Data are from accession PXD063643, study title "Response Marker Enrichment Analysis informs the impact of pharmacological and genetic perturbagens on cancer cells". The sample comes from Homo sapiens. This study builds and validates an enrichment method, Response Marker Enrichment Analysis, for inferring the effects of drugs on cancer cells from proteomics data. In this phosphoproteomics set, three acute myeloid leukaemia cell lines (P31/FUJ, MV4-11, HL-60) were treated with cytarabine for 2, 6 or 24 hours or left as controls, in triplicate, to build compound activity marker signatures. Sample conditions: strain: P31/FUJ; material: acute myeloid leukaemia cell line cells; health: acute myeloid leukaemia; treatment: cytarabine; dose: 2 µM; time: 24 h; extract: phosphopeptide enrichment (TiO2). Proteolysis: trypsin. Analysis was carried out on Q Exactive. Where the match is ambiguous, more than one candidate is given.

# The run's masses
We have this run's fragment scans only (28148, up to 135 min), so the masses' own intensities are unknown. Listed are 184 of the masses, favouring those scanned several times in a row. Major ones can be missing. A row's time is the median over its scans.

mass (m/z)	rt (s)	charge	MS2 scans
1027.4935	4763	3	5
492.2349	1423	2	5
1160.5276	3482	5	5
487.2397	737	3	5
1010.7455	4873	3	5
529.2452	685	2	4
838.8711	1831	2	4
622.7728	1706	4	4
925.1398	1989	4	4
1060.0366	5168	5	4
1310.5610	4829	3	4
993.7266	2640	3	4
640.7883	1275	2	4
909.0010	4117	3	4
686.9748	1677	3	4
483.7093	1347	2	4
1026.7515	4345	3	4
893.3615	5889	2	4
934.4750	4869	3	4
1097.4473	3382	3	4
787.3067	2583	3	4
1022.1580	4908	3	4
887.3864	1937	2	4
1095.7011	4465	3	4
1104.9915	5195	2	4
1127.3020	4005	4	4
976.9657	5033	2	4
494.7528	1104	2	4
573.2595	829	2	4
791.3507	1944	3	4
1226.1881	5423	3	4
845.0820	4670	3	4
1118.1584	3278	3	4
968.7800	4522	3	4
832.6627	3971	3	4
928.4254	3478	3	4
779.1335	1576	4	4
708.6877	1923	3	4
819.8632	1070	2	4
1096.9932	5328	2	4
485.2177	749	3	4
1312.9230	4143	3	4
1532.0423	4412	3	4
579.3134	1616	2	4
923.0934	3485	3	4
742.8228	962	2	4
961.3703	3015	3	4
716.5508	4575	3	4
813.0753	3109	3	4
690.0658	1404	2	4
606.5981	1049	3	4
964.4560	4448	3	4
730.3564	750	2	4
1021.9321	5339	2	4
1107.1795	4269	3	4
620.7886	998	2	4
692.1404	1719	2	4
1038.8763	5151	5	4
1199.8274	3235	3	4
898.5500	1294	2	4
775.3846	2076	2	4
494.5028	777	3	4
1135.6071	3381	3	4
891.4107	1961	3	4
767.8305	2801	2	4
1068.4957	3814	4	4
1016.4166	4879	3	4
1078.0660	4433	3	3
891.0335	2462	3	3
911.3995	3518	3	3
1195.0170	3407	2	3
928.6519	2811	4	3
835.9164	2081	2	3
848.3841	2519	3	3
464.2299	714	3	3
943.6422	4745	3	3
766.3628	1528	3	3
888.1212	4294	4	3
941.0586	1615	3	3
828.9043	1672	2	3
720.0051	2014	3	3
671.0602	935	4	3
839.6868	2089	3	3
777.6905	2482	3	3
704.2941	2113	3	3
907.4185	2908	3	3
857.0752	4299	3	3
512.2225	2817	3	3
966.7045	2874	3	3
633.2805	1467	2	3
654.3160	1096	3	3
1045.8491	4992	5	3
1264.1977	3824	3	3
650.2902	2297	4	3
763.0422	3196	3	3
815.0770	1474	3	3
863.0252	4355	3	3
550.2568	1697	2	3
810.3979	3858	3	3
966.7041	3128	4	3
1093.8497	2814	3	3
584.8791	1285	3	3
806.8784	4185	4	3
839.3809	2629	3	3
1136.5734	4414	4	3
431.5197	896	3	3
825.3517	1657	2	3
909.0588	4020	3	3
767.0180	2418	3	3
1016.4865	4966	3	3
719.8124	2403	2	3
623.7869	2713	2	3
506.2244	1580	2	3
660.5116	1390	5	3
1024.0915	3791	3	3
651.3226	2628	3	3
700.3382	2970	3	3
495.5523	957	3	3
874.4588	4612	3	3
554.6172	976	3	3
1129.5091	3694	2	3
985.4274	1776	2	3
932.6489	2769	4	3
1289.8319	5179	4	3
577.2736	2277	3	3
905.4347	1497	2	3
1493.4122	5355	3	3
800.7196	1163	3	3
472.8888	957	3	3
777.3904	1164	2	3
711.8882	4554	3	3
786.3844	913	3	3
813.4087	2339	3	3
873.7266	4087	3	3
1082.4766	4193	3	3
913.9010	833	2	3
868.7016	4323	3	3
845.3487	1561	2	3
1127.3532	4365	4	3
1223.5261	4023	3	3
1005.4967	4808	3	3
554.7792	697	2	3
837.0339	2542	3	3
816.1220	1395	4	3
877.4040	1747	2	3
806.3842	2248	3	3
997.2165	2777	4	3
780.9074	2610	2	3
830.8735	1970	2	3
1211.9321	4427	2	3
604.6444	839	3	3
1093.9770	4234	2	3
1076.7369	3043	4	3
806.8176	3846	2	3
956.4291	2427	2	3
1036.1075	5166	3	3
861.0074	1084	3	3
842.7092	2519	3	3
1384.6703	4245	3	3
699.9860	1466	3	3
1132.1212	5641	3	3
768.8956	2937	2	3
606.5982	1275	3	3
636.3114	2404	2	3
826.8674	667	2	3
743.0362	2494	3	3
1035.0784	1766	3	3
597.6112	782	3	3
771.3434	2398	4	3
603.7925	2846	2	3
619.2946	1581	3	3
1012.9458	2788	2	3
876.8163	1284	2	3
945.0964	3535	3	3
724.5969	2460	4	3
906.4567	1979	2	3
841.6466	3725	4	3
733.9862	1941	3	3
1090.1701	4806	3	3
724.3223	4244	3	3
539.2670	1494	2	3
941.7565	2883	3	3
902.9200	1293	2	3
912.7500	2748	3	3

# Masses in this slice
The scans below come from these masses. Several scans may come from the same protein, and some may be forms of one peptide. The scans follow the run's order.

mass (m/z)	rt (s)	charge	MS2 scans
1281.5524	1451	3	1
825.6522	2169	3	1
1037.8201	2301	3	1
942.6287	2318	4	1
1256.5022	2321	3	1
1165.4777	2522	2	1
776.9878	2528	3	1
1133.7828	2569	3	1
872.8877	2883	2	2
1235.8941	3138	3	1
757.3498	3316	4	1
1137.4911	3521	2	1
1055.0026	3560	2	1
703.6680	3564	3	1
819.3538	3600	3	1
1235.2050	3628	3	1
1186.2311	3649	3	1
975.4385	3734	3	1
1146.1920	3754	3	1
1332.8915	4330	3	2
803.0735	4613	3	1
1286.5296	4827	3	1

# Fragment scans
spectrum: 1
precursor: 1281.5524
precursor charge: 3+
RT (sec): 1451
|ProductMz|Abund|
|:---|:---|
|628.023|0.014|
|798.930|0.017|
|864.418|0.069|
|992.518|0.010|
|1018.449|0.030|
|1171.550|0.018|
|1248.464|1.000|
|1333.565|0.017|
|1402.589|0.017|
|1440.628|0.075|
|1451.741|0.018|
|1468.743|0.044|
Identified fragments: 864.42 -> y_8+, 992.52 -> y_9+ +K, 1468.74 -> y_13+, 798.93 -> y_14++ +K, 1171.55 -> y_21++, 1018.45 -> b_8+, 1333.57 -> b_11+ +AED, 1451.74 -> y_13-NH3+, 1402.59 -> b_12-H3PO4+, 1440.63 -> b_25-H3PO4++
Best hit: FRNQVEEDAEDS[Phospho]GEADDEEKPEIHKPGQNSFSK as its M+1 isotope [60%]
Protein: WD repeat and HMG-box DNA-binding protein 1 (WDHD1, O75717), if the peptide is right

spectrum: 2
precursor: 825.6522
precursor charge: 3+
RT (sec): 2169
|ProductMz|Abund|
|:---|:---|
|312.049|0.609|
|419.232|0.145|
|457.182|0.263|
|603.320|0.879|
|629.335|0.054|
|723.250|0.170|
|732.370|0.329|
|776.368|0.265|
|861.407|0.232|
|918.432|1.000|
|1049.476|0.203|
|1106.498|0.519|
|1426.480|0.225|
Identified fragments: 419.23 -> y_3+ +PFR, 603.32 -> y_5+ +PS, 732.37 -> y_6+ +E, 861.41 -> y_7+ +E, 918.43 -> y_8+ +G, 1049.48 -> y_9+ +M, 1106.50 -> y_10+ +G, 723.25 -> b_6+, 1426.48 -> b_13+, 457.18 -> b_4-H3PO4+
Best hit: HS[Phospho]SYPAGTEDDEGMGEEPSPFR [45%]; HSS[Phospho]YPAGTEDDEGMGEEPSPFR [40%]
The peaks do not settle the modification site.
Protein: Bcl2-associated agonist of cell death (BAD, Q92934)

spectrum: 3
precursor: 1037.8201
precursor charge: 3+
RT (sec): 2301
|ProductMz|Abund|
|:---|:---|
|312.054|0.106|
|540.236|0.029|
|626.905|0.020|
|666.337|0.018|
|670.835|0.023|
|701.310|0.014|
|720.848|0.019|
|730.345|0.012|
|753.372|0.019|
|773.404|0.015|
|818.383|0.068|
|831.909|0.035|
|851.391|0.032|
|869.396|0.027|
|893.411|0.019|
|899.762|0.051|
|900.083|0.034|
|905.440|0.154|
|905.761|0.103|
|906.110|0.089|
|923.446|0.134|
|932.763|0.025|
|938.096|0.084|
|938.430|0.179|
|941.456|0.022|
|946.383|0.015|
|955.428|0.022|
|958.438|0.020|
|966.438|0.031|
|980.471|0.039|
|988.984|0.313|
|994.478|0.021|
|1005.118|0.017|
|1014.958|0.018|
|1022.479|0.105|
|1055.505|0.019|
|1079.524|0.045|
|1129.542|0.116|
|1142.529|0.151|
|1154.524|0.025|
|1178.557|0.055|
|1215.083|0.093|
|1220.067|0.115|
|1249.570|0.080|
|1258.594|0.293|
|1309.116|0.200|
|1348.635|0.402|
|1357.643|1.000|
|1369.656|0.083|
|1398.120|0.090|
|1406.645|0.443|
Identified fragments: 666.34 -> y_5+, 753.37 -> y_6+ +S, 941.46 -> y_8+ +ST, 1055.51 -> y_9+ +N, 1142.53 -> y_10+ +S, 1369.66 -> y_12+ +NI, 818.38 -> y_14++ +HE, 923.45 -> y_16++ +PL, 1178.56 -> y_20++, 1406.65 -> y_25++, 938.10 -> y_25+++, 1129.54 -> b_21++, 1022.48 -> y_18-H3PO4++, 1215.08 -> y_22-H3PO4++, 1258.59 -> y_23-H3PO4++, 1309.12 -> y_24-H3PO4++, 1357.64 -> y_25-H3PO4++, 1398.12 -> y_25-NH3++, 938.43 -> y_25+++ M+1
Best hit: VTVPTSGNTIES[Phospho]PLHENISNSTSFKDEK [95%]
Protein: Angiogenic factor with G patch and FHA domains 1 (AGGF1, Q8N302)

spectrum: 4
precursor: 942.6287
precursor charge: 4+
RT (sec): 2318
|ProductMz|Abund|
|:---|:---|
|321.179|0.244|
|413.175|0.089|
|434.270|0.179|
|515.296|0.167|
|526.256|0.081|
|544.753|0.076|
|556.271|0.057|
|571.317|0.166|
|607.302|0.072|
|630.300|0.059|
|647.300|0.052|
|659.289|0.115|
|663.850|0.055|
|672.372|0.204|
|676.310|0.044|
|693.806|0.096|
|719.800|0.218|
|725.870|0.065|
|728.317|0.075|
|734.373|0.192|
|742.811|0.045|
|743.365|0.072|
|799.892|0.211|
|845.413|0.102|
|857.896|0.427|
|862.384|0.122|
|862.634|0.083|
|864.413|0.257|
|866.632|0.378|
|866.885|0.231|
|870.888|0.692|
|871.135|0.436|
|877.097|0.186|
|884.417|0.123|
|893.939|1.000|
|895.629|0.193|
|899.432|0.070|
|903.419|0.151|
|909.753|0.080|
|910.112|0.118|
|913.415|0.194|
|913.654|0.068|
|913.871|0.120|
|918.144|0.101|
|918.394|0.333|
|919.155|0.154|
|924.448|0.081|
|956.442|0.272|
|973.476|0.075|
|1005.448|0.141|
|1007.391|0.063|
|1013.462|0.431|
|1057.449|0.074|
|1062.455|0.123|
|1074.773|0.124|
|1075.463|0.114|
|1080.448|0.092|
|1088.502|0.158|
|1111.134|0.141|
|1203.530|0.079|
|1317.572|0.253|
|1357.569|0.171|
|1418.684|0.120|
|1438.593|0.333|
Identified fragments: 321.18 -> y_3+ +SSK, 571.32 -> y_5+ +HL, 672.37 -> y_6+ +T, 973.48 -> y_8+ +DW, 1088.50 -> y_9+ +D, 544.75 -> y_9++, 1203.53 -> y_10+ +D, 1317.57 -> y_12+ +GG, 659.29 -> y_12++, 734.37 -> b_13++, 799.89 -> b_14++ +M, 864.41 -> b_15++ +E, 1005.45 -> b_17++ +S[Phospho]D, 1062.46 -> b_18++ +N, 956.44 -> y_8-NH3+, 693.81 -> y_13-H3PO4++, 725.87 -> b_13-NH3++, 1013.46 -> b_18-H3PO4++, 918.14 -> prec-H3PO4++++, 918.39 -> prec-H3PO4++++ M+1
Best hit: KIALESEGRPEEQMES[Phospho]DNC[Carbamidomethyl]S[Phospho]GGDDDWTHLSSK [90%]
Protein: Sequestosome-1 (SQSTM1, Q13501)

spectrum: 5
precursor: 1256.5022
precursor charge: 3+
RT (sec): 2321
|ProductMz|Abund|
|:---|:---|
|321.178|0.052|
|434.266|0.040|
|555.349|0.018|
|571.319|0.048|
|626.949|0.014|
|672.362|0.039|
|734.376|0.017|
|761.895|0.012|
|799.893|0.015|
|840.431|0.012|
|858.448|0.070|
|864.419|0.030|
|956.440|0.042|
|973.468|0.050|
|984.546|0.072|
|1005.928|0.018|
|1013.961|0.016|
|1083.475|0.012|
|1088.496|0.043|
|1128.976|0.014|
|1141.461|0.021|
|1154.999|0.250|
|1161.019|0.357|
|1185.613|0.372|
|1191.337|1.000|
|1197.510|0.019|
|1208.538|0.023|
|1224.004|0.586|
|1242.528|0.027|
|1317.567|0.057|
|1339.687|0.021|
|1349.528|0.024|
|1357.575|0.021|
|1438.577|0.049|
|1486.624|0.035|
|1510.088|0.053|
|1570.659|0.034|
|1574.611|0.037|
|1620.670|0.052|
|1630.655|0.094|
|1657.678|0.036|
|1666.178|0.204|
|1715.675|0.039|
Same neutral mass as scan 4, in a different charge state and at about the same time. The peaks in common include that scan's b_14++, b_15++, y_3+, y_5+, y_6+, y_8+, y_9+ and y_12+.
Identified fragments: 321.18 -> y_3+ +SSK, 434.27 -> y_4+ +L, 571.32 -> y_5+ +H, 672.36 -> y_6+ +T, 858.45 -> y_7+ +W, 973.47 -> y_8+ +D, 1088.50 -> y_9+ +D, 1317.57 -> y_12+ +GGD, 555.35 -> b_5+, 984.55 -> b_9+, 1339.69 -> b_12+ +PEE, 734.38 -> b_13++ +Q, 799.89 -> b_14++ +M, 864.42 -> b_15++ +E, 840.43 -> y_7-H2O+, 956.44 -> y_8-NH3+, 1242.53 -> y_11-H2O+
Best hit: KIALESEGRPEEQMES[Phospho]DNC[Carbamidomethyl]S[Phospho]GGDDDWTHLSSK [90%]
Protein: Sequestosome-1 (SQSTM1, Q13501)

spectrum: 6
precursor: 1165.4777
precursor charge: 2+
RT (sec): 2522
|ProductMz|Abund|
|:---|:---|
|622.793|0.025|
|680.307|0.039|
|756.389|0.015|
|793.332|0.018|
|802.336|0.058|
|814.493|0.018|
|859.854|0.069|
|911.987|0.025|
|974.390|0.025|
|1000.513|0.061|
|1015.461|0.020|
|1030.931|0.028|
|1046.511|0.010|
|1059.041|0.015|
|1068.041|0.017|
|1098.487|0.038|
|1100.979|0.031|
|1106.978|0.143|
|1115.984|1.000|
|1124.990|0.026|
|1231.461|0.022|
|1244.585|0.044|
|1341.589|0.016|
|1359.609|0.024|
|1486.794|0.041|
Identified fragments: 1098.49 -> y_9+, 1231.46 -> b_11+, 756.39 -> y_7-H3PO4+, 1000.51 -> y_9-H3PO4+, 1244.59 -> y_11-H3PO4+, 622.79 -> y_11-H3PO4++, 1359.61 -> y_12-H3PO4+, 680.31 -> y_12-H3PO4++, 802.34 -> y_14-H3PO4++, 859.85 -> y_15-H3PO4++, 974.39 -> y_17-H3PO4++, 1030.93 -> y_18-H3PO4++, 1115.98 -> prec-H3PO4++
Best hit: GIINDDEDDEDLMMAS[Phospho]GRPR as its M+1 isotope [90%]
Protein: WD repeat and HMG-box DNA-binding protein 1 (WDHD1, O75717)

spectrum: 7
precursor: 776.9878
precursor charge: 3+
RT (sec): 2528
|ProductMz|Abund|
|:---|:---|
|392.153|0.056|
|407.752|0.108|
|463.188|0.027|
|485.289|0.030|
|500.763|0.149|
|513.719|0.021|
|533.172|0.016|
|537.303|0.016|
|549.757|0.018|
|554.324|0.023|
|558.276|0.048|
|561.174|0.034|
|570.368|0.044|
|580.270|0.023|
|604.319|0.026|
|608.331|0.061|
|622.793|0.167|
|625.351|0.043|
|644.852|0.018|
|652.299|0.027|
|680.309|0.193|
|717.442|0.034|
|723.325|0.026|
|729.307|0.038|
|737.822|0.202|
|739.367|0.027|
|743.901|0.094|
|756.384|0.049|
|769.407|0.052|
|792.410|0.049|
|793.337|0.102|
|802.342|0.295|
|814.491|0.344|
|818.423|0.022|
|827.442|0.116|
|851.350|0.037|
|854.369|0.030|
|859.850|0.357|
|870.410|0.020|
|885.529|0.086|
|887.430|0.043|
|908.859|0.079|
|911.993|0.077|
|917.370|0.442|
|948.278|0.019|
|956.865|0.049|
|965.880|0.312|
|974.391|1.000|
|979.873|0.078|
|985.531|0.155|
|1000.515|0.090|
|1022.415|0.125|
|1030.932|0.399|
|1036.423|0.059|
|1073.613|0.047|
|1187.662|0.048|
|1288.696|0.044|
Identified fragments: 485.29 -> y_4+, 652.30 -> y_5+ +S[Phospho], 723.33 -> y_6+ +A, 854.37 -> y_7+ +M, 549.76 -> y_9++ +LM, 729.31 -> y_12++ +DED, 851.35 -> y_14++ +ED, 908.86 -> y_15++ +D, 554.32 -> y_5-H3PO4+, 625.35 -> y_6-H3PO4+, 756.38 -> y_7-H3PO4+, 887.43 -> y_8-H3PO4+, 1000.52 -> y_9-H3PO4+, 500.76 -> y_9-H3PO4++, 558.28 -> y_10-H3PO4++, 622.79 -> y_11-H3PO4++, 680.31 -> y_12-H3PO4++, 737.82 -> y_13-H3PO4++, 802.34 -> y_14-H3PO4++, 859.85 -> y_15-H3PO4++, 917.37 -> y_16-H3PO4++, 974.39 -> y_17-H3PO4++, 1030.93 -> y_18-H3PO4++
Best hit: GIINDDEDDEDLMMAS[Phospho]GRPR [99%]
Protein: WD repeat and HMG-box DNA-binding protein 1 (WDHD1, O75717)

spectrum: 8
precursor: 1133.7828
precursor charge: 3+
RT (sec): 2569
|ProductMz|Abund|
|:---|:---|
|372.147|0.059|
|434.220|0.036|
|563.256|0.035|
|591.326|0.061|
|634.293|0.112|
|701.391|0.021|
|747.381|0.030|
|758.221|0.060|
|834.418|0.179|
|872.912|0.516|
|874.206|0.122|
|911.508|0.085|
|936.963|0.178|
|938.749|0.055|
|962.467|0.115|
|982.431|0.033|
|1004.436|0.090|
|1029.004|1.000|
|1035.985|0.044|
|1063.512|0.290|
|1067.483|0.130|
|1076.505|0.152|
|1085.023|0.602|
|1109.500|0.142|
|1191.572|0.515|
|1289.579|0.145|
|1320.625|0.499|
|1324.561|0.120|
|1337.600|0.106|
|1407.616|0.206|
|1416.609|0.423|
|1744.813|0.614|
Identified fragments: 434.22 -> y_3+ +QMR, 563.26 -> y_4+ +E, 634.29 -> y_5+ +A, 747.38 -> y_6+ +L, 834.42 -> y_7+ +S, 962.47 -> y_8+ +Q, 1063.51 -> y_9+ +T, 1191.57 -> y_11+ +GA, 1320.63 -> y_12+ +E, 1744.81 -> y_17+, 872.91 -> y_17++, 936.96 -> y_18++ +K, 1029.00 -> y_20++ +PS, 1324.56 -> y_25-H3PO4++, 1416.61 -> y_27-H3PO4++, 372.15 -> b_4-H3PO4+
Best hit: SS[Phospho]SQPSSC[Carbamidomethyl]C[Carbamidomethyl]S[Phospho]DPSKPGGNVEGATQSLAEQMR [15%]; SS[Phospho]SQPSS[Phospho]C[Carbamidomethyl]C[Carbamidomethyl]SDPSKPGGNVEGATQSLAEQMR [10%]; S[Phospho]SSQPSSC[Carbamidomethyl]C[Carbamidomethyl]S[Phospho]DPSKPGGNVEGATQSLAEQMR [10%]; S[Phospho]SSQPSS[Phospho]C[Carbamidomethyl]C[Carbamidomethyl]SDPSKPGGNVEGATQSLAEQMR [10%]
The peaks do not settle the modification site.
Protein: Sequestosome-1 (SQSTM1, Q13501), if the peptide is right

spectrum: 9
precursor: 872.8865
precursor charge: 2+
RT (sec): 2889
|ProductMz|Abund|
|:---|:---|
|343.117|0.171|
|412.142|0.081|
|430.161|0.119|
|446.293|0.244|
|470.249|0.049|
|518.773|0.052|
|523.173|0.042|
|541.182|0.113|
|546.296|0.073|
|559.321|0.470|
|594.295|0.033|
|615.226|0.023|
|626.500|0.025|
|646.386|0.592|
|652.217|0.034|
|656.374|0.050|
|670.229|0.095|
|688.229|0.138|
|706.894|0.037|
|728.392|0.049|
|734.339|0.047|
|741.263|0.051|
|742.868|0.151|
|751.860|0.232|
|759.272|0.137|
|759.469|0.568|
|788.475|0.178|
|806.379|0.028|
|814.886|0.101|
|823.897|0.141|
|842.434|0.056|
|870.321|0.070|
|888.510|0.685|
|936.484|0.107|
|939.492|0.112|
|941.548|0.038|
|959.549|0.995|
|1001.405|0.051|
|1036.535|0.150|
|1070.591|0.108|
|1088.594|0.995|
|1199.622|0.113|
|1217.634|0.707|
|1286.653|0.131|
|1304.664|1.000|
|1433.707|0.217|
Identified fragments: 646.39 -> y_6+, 759.47 -> y_7+ +L, 888.51 -> y_8+ +E, 959.55 -> y_9+ +A, 1088.59 -> y_10+ +E, 1217.63 -> y_11+ +E, 1304.66 -> y_12+ +S, 1433.71 -> y_13+ +E, 1199.62 -> y_11-H2O+, 1286.65 -> y_12-H2O+, 751.86 -> y_14-H3PO4++, 759.27 -> b_8-H3PO4+, 1001.41 -> b_10-H3PO4+, 823.90 -> prec-H3PO4++
Best hit: SGS[Phospho]ESEEAELSLSLAR [55%]; S[Phospho]GSESEEAELSLSLAR [40%]
The peaks do not settle the modification site.
Protein: LysM and putative peptidoglycan-binding domain-containing protein 2 (LYSMD2, Q8IV50)

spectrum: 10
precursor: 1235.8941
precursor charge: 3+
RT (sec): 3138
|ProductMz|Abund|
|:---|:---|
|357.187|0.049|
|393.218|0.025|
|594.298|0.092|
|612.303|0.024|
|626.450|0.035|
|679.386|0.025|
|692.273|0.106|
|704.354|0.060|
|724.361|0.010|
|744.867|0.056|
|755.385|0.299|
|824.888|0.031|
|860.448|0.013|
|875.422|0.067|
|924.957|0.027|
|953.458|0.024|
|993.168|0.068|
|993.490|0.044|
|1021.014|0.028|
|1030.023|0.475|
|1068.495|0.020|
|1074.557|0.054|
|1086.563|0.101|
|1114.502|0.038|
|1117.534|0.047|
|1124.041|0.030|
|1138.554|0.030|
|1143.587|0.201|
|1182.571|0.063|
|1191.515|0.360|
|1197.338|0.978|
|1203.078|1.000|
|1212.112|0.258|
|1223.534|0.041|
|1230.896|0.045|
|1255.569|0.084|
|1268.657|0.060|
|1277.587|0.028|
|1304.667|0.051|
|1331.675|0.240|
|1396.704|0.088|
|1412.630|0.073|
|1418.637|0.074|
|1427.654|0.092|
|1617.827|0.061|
Identified fragments: 755.39 -> y_7+, 1277.59 -> y_11+, 824.89 -> y_14++ +SQR, 875.42 -> y_15++ +T, 924.96 -> y_16++ +V, 1030.02 -> y_18++ +PL, 1086.56 -> y_19++ +L, 1143.59 -> y_20++ +N, 1212.11 -> y_21++ +H, 1268.66 -> y_22++ +I, 1418.64 -> b_24++, 1021.01 -> y_18-H2O++, 1331.68 -> y_24-H3PO4++
Best hit: EEEEDGQEGS[Phospho]IHNLPLVTSQRPFYDGPMPTPR [90%]
Protein: WD repeat and HMG-box DNA-binding protein 1 (WDHD1, O75717)

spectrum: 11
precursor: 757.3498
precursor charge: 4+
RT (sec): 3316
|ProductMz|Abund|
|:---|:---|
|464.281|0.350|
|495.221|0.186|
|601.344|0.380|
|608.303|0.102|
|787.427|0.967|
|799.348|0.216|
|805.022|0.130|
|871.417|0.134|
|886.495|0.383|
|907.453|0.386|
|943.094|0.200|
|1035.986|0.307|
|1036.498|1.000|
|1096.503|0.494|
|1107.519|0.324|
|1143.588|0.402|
Identified fragments: 464.28 -> y_4+, 601.34 -> y_5+ +H, 787.43 -> y_6+ +W, 886.50 -> y_7+ +V, 1143.59 -> y_9+ +EQ, 1035.99 -> y_17++
Best hit: SLVESVSSS[Phospho]PNKESNEEEQVWHFLGK [25%]; SLVES[Phospho]VSSSPNKESNEEEQVWHFLGK [10%]; SLVESVS[Phospho]SSPNKESNEEEQVWHFLGK [10%]; S[Phospho]LVESVSSSPNKESNEEEQVWHFLGK [10%]
The peaks do not settle the modification site.
Protein: Inorganic pyrophosphatase 2, mitochondrial (PPA2, Q9H2U2), if the peptide is right

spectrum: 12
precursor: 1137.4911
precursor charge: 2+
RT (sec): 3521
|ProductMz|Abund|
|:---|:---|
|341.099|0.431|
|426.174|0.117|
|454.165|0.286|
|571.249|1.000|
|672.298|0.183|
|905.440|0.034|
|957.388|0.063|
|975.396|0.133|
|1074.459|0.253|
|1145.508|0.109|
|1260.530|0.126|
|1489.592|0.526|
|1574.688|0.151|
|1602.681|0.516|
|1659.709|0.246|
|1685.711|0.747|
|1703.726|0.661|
Identified fragments: 571.25 -> y_4+, 672.30 -> y_5+ +T, 975.40 -> b_9+, 1074.46 -> b_10+ +V, 1145.51 -> b_11+ +A, 1260.53 -> b_12+ +D, 1489.59 -> b_14+ +ND, 1602.68 -> b_15+ +I, 1703.73 -> b_16+ +T, 957.39 -> b_9-H2O+, 1685.71 -> b_16-H2O+, 1574.69 -> a_15+
Best hit: LC[Carbamidomethyl]DFGSASHVADNDITPY[Phospho]LV [90%]
Protein: Serine/threonine-protein kinase PRP4 homolog (PRP4K, Q13523)

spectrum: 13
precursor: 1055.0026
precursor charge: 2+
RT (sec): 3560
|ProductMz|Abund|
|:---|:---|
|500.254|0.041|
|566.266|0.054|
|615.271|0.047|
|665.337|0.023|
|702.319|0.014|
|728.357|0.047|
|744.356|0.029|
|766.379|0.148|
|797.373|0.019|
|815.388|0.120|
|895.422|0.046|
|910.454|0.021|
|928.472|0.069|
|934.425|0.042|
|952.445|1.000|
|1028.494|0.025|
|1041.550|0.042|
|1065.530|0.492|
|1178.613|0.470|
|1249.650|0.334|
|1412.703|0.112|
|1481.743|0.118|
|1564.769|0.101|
Identified fragments: 566.27 -> y_4+, 665.34 -> y_5+ +V, 766.38 -> y_6+ +T, 895.42 -> y_7+ +E, 952.45 -> y_8+ +G, 1065.53 -> y_9+ +I, 1178.61 -> y_10+ +L, 1249.65 -> y_11+ +A, 1412.70 -> y_12+ +Y, 1481.74 -> y_13-H3PO4+
Best hit: TVLDTS[Phospho]YALIGETVNNYR [60%]; TVLDT[Phospho]SYALIGETVNNYR [20%]; T[Phospho]VLDTSYALIGETVNNYR [15%]
The peaks do not settle the modification site.
Protein: Centromere protein C (CENPC, Q03188)

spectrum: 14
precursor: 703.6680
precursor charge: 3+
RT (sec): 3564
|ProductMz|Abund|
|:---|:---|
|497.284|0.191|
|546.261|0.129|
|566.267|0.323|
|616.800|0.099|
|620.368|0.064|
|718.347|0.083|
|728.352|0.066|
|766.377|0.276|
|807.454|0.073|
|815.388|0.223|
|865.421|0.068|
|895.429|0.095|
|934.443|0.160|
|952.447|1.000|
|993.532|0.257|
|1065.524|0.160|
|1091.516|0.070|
Identified fragments: 566.27 -> y_4+, 766.38 -> y_6+ +TV, 895.43 -> y_7+ +E, 952.45 -> y_8+ +G, 1065.52 -> y_9+ +I, 934.44 -> y_8-H2O+
Best hit: TVLDTS[Phospho]YALIGETVNNYR [35%]; TVLDT[Phospho]SYALIGETVNNYR [20%]; TVLDTSY[Phospho]ALIGETVNNYR [15%]; T[Phospho]VLDTSYALIGETVNNYR [15%]
The peaks do not settle the modification site.
Protein: Centromere protein C (CENPC, Q03188)

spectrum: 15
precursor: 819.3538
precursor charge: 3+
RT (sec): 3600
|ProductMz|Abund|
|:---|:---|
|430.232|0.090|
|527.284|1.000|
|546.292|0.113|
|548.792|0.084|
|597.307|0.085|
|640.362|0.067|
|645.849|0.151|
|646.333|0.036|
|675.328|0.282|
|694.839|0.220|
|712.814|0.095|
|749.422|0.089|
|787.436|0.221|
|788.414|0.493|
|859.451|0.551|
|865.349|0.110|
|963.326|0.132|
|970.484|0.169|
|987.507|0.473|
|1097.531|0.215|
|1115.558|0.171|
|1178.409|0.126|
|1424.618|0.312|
Identified fragments: 546.29 -> y_4+, 675.33 -> y_5+ +E, 788.41 -> y_6+ +L, 859.45 -> y_7+ +A, 430.23 -> y_7++, 987.51 -> y_8+ +Q, 1115.56 -> y_9+ +Q, 963.33 -> b_8+, 1178.41 -> b_10+ +SQ, 970.48 -> y_8-NH3+, 694.84 -> y_11-H2O++, 865.35 -> b_8-H3PO4+
Best hit: SES[Phospho]PDHMVSQYQQALEEIER [80%]; S[Phospho]ESPDHMVSQYQQALEEIER [10%]
The peaks do not settle the modification site.
Protein: MORC family CW-type zinc finger protein 3 (MORC3, Q14149)

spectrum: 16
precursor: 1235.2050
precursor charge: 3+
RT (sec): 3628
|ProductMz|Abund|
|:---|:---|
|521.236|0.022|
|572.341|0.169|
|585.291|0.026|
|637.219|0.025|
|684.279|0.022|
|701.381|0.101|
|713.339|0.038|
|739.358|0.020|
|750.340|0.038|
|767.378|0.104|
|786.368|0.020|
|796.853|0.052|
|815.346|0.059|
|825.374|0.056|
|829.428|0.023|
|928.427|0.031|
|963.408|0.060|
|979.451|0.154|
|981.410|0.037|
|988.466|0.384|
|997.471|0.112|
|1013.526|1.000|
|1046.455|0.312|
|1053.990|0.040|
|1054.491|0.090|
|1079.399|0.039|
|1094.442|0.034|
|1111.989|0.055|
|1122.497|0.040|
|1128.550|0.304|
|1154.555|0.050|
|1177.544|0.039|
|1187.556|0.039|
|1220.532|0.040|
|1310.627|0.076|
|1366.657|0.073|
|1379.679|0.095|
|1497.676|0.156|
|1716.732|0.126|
Identified fragments: 572.34 -> y_6+, 701.38 -> y_7+ +E, 829.43 -> y_8+ +Q, 1013.53 -> y_10+ +PS, 1128.55 -> y_11+ +D, 796.85 -> y_15++, 825.37 -> y_16++ +G, 1046.46 -> y_20++, 815.35 -> b_8+, 928.43 -> b_9+ +L, 997.47 -> y_20-H3PO4++, 1366.66 -> b_13-H3PO4+, 585.29 -> internal PSTGEL
Best hit: EVDPSTGELQS[Phospho]LQM[Oxidation]PESEGPSS[Phospho]LDPSQEGPTGLK as its M+1 isotope [45%]; EVDPSTGELQS[Phospho]LQM[Oxidation]PESEGPS[Phospho]SLDPSQEGPTGLK as its M+1 isotope [40%]
The peaks do not settle the modification site.
Protein: Sequestosome-1 (SQSTM1, Q13501)

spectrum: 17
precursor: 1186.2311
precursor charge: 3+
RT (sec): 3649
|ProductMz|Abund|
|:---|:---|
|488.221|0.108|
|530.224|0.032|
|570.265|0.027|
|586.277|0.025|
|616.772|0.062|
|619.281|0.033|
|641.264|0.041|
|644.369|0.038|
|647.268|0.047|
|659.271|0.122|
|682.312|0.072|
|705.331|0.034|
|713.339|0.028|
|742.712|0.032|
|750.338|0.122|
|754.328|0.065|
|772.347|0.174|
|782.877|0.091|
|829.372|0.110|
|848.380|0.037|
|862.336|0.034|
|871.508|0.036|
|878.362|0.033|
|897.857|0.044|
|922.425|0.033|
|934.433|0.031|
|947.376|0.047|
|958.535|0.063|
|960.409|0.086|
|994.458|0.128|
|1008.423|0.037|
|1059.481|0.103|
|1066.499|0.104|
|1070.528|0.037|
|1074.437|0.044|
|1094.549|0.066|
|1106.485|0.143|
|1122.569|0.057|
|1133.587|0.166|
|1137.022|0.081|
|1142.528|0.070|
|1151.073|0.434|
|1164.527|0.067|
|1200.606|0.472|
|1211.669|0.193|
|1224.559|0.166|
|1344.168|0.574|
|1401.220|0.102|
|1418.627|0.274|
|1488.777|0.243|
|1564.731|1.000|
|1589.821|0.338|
Identified fragments: 644.37 -> y_7+, 871.51 -> y_10+ +GAV, 958.54 -> y_11+ +S, 1211.67 -> y_14+ +GPV, 1488.78 -> y_17+ +GGY, 1589.82 -> y_18+ +T, 1122.57 -> y_26++, 1151.07 -> y_27++ +G, 1200.61 -> y_28++ +V, 1344.17 -> y_31++ +GMV, 530.22 -> b_5-H3PO4+, 659.27 -> b_6-H3PO4+, 772.35 -> b_7-H3PO4+, 829.37 -> b_8-H3PO4+, 960.41 -> b_9-H3PO4+, 1059.48 -> b_10-H3PO4+
Best hit: S[Phospho]LSEMEIGMVVGGPEASAAATGGYGPVSGAVSGAKPGK [45%]; SLS[Phospho]EMEIGMVVGGPEASAAATGGYGPVSGAVSGAKPGK [45%]
The peaks do not settle the modification site.
Protein: Serum response factor (SRF, P11831)

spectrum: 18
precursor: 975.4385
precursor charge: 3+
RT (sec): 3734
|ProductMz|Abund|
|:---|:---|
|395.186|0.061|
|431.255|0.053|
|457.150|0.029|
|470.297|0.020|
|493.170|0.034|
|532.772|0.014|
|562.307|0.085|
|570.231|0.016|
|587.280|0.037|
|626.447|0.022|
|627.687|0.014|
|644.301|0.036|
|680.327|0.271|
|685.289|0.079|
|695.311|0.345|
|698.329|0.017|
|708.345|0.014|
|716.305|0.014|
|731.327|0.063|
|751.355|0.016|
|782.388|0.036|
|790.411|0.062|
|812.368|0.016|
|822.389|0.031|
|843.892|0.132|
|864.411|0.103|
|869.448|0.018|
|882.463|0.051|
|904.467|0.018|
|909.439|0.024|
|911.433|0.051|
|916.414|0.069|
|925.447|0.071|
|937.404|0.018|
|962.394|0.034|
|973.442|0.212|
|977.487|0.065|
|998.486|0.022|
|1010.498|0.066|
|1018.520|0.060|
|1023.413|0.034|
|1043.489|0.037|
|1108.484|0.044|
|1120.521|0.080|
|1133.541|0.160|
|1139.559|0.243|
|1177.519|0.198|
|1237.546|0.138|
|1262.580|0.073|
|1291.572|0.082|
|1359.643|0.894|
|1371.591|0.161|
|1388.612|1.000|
Identified fragments: 587.28 -> y_5+, 644.30 -> y_6+ +G, 731.33 -> y_7+ +S, 916.41 -> y_9+ +GQ, 973.44 -> y_10+ +G, 1120.52 -> y_11+ +F, 1177.52 -> y_12+ +G, 1291.57 -> y_13+ +N, 1388.61 -> y_14+ +P, 751.36 -> y_15++ +L, 493.17 -> b_4+, 962.39 -> b_9+, 1371.59 -> y_14-NH3+, 395.19 -> b_4-H3PO4+, 864.41 -> b_9-H3PO4+, 977.49 -> b_10-H3PO4+
Best hit: S[Phospho]PLDPDSGLLSC[Carbamidomethyl]TLPNGFGGQSGPEGER [90%]
Protein: Sentrin-specific protease 3 (SENP3, Q9H4L4)

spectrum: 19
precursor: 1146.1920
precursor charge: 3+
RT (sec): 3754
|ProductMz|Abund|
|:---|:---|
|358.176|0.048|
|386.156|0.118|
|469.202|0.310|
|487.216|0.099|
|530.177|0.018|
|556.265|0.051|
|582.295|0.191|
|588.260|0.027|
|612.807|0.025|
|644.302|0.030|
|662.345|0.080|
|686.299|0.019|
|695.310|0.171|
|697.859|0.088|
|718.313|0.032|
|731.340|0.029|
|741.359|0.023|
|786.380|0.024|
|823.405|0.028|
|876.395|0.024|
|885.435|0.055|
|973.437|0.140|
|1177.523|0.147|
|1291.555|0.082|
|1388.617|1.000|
Identified fragments: 644.30 -> y_6+, 731.34 -> y_7+ +S, 973.44 -> y_10+ +GGQ, 487.22 -> y_10++, 1177.52 -> y_12+ +GF, 1291.56 -> y_13+ +N, 1388.62 -> y_14+ +P, 686.30 -> y_14-NH3++, 582.30 -> b_5-H3PO4+, 718.31 -> internal PKS[Phospho]PLD
Best hit: WTPKS[Phospho]PLDPDSGLLSC[Carbamidomethyl]TLPNGFGGQSGPEGER [20%]; WTPKSPLDPDSGLLS[Phospho]C[Carbamidomethyl]TLPNGFGGQSGPEGER [15%]; WT[Phospho]PKSPLDPDSGLLSC[Carbamidomethyl]TLPNGFGGQSGPEGER [15%]; WTPKSPLDPDSGLLSC[Carbamidomethyl]T[Phospho]LPNGFGGQSGPEGER [5%]
The peaks do not settle the modification site.
Protein: Sentrin-specific protease 3 (SENP3, Q9H4L4), if the peptide is right

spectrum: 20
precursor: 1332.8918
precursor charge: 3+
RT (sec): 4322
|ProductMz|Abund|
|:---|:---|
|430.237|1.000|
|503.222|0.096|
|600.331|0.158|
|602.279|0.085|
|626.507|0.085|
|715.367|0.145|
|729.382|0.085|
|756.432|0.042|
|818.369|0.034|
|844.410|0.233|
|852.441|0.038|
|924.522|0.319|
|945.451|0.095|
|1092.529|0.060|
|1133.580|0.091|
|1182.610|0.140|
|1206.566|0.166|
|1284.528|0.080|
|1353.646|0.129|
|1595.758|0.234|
Identified fragments: 430.24 -> y_4+, 600.33 -> y_6+ +GI, 729.38 -> y_7+ +E, 503.22 -> b_5+, 602.28 -> b_6+ +V, 715.37 -> b_7+ +L, 844.41 -> b_8+ +E, 945.45 -> b_9+ +T, 1092.53 -> b_10+ +F, 1206.57 -> b_11+ +N, 1353.65 -> b_12+ +F, 1595.76 -> b_14+ +LE, 1284.53 -> b_23-H3PO4++
Best hit: RSSGDVLETFNFLENADDS[Phospho]DEDEENDMIEGIPEGK [90%]
Protein: Striatin-3 (STRN3, Q13033)

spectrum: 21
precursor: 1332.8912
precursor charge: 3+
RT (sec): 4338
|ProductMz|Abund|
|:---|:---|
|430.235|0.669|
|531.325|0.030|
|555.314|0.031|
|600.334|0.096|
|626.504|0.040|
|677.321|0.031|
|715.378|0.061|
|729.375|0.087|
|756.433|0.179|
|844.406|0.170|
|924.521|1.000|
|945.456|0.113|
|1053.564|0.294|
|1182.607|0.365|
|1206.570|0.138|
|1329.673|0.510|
The same precursor as scan 20 and at about the same time. Shared peaks include that scan's b_7+, b_8+, b_9+, b_11+, y_4+, y_6+ and y_7+.
Identified fragments: 430.24 -> y_4+, 600.33 -> y_6+ +GI, 729.38 -> y_7+ +E, 715.38 -> b_7+, 844.41 -> b_8+ +E, 945.46 -> b_9+ +T, 1206.57 -> b_11+ +FN, 677.32 -> b_12++ +F
Best hit: RSSGDVLETFNFLENADDS[Phospho]DEDEENDMIEGIPEGK [60%]
Protein: Striatin-3 (STRN3, Q13033), if the peptide is right

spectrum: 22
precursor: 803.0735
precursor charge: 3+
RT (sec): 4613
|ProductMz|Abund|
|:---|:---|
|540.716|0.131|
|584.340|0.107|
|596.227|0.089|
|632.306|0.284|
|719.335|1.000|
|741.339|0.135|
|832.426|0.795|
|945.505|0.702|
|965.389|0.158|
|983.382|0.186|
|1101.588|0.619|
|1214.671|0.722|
Identified fragments: 632.31 -> y_5+, 719.34 -> y_6+ +S, 832.43 -> y_7+ +L, 945.51 -> y_8+ +L, 1101.59 -> y_10+ +GV, 1214.67 -> y_11+ +I, 983.38 -> b_9+
Best hit: VTTMT[Phospho]PASNPIIGVLLSTQNNR [50%]; VTTMTPAS[Phospho]NPIIGVLLSTQNNR [15%]; VT[Phospho]TMTPASNPIIGVLLSTQNNR [10%]; VTT[Phospho]MTPASNPIIGVLLSTQNNR [10%]
The peaks do not settle the modification site.
Protein: E3 ubiquitin-protein ligase RNF169 (RNF169, Q8NCN4)

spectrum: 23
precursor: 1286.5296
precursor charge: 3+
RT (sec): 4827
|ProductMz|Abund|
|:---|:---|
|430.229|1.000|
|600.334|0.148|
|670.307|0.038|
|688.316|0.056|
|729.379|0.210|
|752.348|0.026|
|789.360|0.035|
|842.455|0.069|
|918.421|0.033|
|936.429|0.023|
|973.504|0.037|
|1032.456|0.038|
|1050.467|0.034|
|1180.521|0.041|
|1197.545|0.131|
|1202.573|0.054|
Identified fragments: 430.23 -> y_4+, 600.33 -> y_6+ +GI, 729.38 -> y_7+ +E, 842.46 -> y_8+ +I, 688.32 -> b_7+, 789.36 -> b_8+ +T, 936.43 -> b_9+ +F, 1050.47 -> b_10+ +N, 1197.55 -> b_11+ +F, 670.31 -> b_7-H2O+, 918.42 -> b_9-H2O+, 1032.46 -> b_10-H2O+, 1180.52 -> b_11-NH3+
Best hit: SSGDVLETFNFLENADDS[Phospho]DEDEENDM[Oxidation]IEGIPEGK as its M+1 isotope [75%]; SSGDVLETFNFLENADDS[Phospho]DEDEEN[Deamidated]DM[Oxidation]IEGIPEGK [5%]; SSGDVLETFNFLEN[Deamidated]ADDS[Phospho]DEDEENDM[Oxidation]IEGIPEGK [5%]
The 1 Da shift has two readings: isotope or deamidation.
Protein: Striatin-3 (STRN3, Q13033)

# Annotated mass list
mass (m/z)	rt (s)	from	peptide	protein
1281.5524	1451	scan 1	FRNQVEEDAEDS[Phospho]GEADDEEKPEIHKPGQNSFSK as its M+1 isotope (uncertain)	WDHD1, if the peptide is right
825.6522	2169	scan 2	HS[Phospho]SYPAGTEDDEGMGEEPSPFR (site uncertain)	BAD
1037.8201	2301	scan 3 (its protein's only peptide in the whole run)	VTVPTSGNTIES[Phospho]PLHENISNSTSFKDEK	AGGF1 (rests on one peptide)
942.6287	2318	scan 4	KIALESEGRPEEQMES[Phospho]DNC[Carbamidomethyl]S[Phospho]GGDDDWTHLSSK	SQSTM1
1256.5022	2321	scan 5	KIALESEGRPEEQMES[Phospho]DNC[Carbamidomethyl]S[Phospho]GGDDDWTHLSSK	SQSTM1
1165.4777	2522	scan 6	GIINDDEDDEDLMMAS[Phospho]GRPR as its M+1 isotope	WDHD1
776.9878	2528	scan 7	GIINDDEDDEDLMMAS[Phospho]GRPR	WDHD1
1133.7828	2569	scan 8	SS[Phospho]SQPSSC[Carbamidomethyl]C[Carbamidomethyl]S[Phospho]DPSKPGGNVEGATQSLAEQMR (only a guess)	SQSTM1, if the peptide is right
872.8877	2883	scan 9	SGS[Phospho]ESEEAELSLSLAR (site uncertain)	LYSMD2
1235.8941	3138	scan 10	EEEEDGQEGS[Phospho]IHNLPLVTSQRPFYDGPMPTPR	WDHD1
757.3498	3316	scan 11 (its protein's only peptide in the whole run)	SLVESVSSS[Phospho]PNKESNEEEQVWHFLGK (only a guess)	PPA2, if the peptide is right (rests on one peptide)
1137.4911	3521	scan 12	LC[Carbamidomethyl]DFGSASHVADNDITPY[Phospho]LV	PRP4K
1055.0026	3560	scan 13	TVLDTS[Phospho]YALIGETVNNYR (site uncertain)	CENPC
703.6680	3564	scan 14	TVLDTS[Phospho]YALIGETVNNYR (site uncertain)	CENPC
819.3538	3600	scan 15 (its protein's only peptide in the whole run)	SES[Phospho]PDHMVSQYQQALEEIER (site uncertain)	MORC3 (rests on one peptide)
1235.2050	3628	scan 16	EVDPSTGELQS[Phospho]LQM[Oxidation]PESEGPSS[Phospho]LDPSQEGPTGLK as its M+1 isotope (site uncertain)	SQSTM1
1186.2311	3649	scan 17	S[Phospho]LSEMEIGMVVGGPEASAAATGGYGPVSGAVSGAKPGK (site uncertain)	SRF
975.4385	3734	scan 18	S[Phospho]PLDPDSGLLSC[Carbamidomethyl]TLPNGFGGQSGPEGER	SENP3
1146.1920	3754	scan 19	WTPKS[Phospho]PLDPDSGLLSC[Carbamidomethyl]TLPNGFGGQSGPEGER (only a guess)	SENP3, if the peptide is right
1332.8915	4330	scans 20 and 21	RSSGDVLETFNFLENADDS[Phospho]DEDEENDMIEGIPEGK	STRN3
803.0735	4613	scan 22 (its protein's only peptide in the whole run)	VTTMT[Phospho]PASNPIIGVLLSTQNNR (site uncertain)	RNF169 (rests on one peptide)
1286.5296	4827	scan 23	SSGDVLETFNFLENADDS[Phospho]DEDEENDM[Oxidation]IEGIPEGK as its M+1 isotope (uncertain)	STRN3

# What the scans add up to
- Scans 4, 5 and 16: 2 peptides of Sequestosome-1 (SQSTM1, Q13501). These scans cover residues 313-378 of its 440 residues. Scan 8 may belong here too.
- Scans 6, 7 and 10: 2 peptides of WD repeat and HMG-box DNA-binding protein 1 (WDHD1, O75717). These scans cover residues 352-371 and 398-429 of its 1129 residues. Scan 1 may belong here too.
- Scans 20 and 23: 2 peptides of Striatin-3 (STRN3, Q13033). These scans cover residues 239-273 of its 797 residues. Scan 21 may belong here too.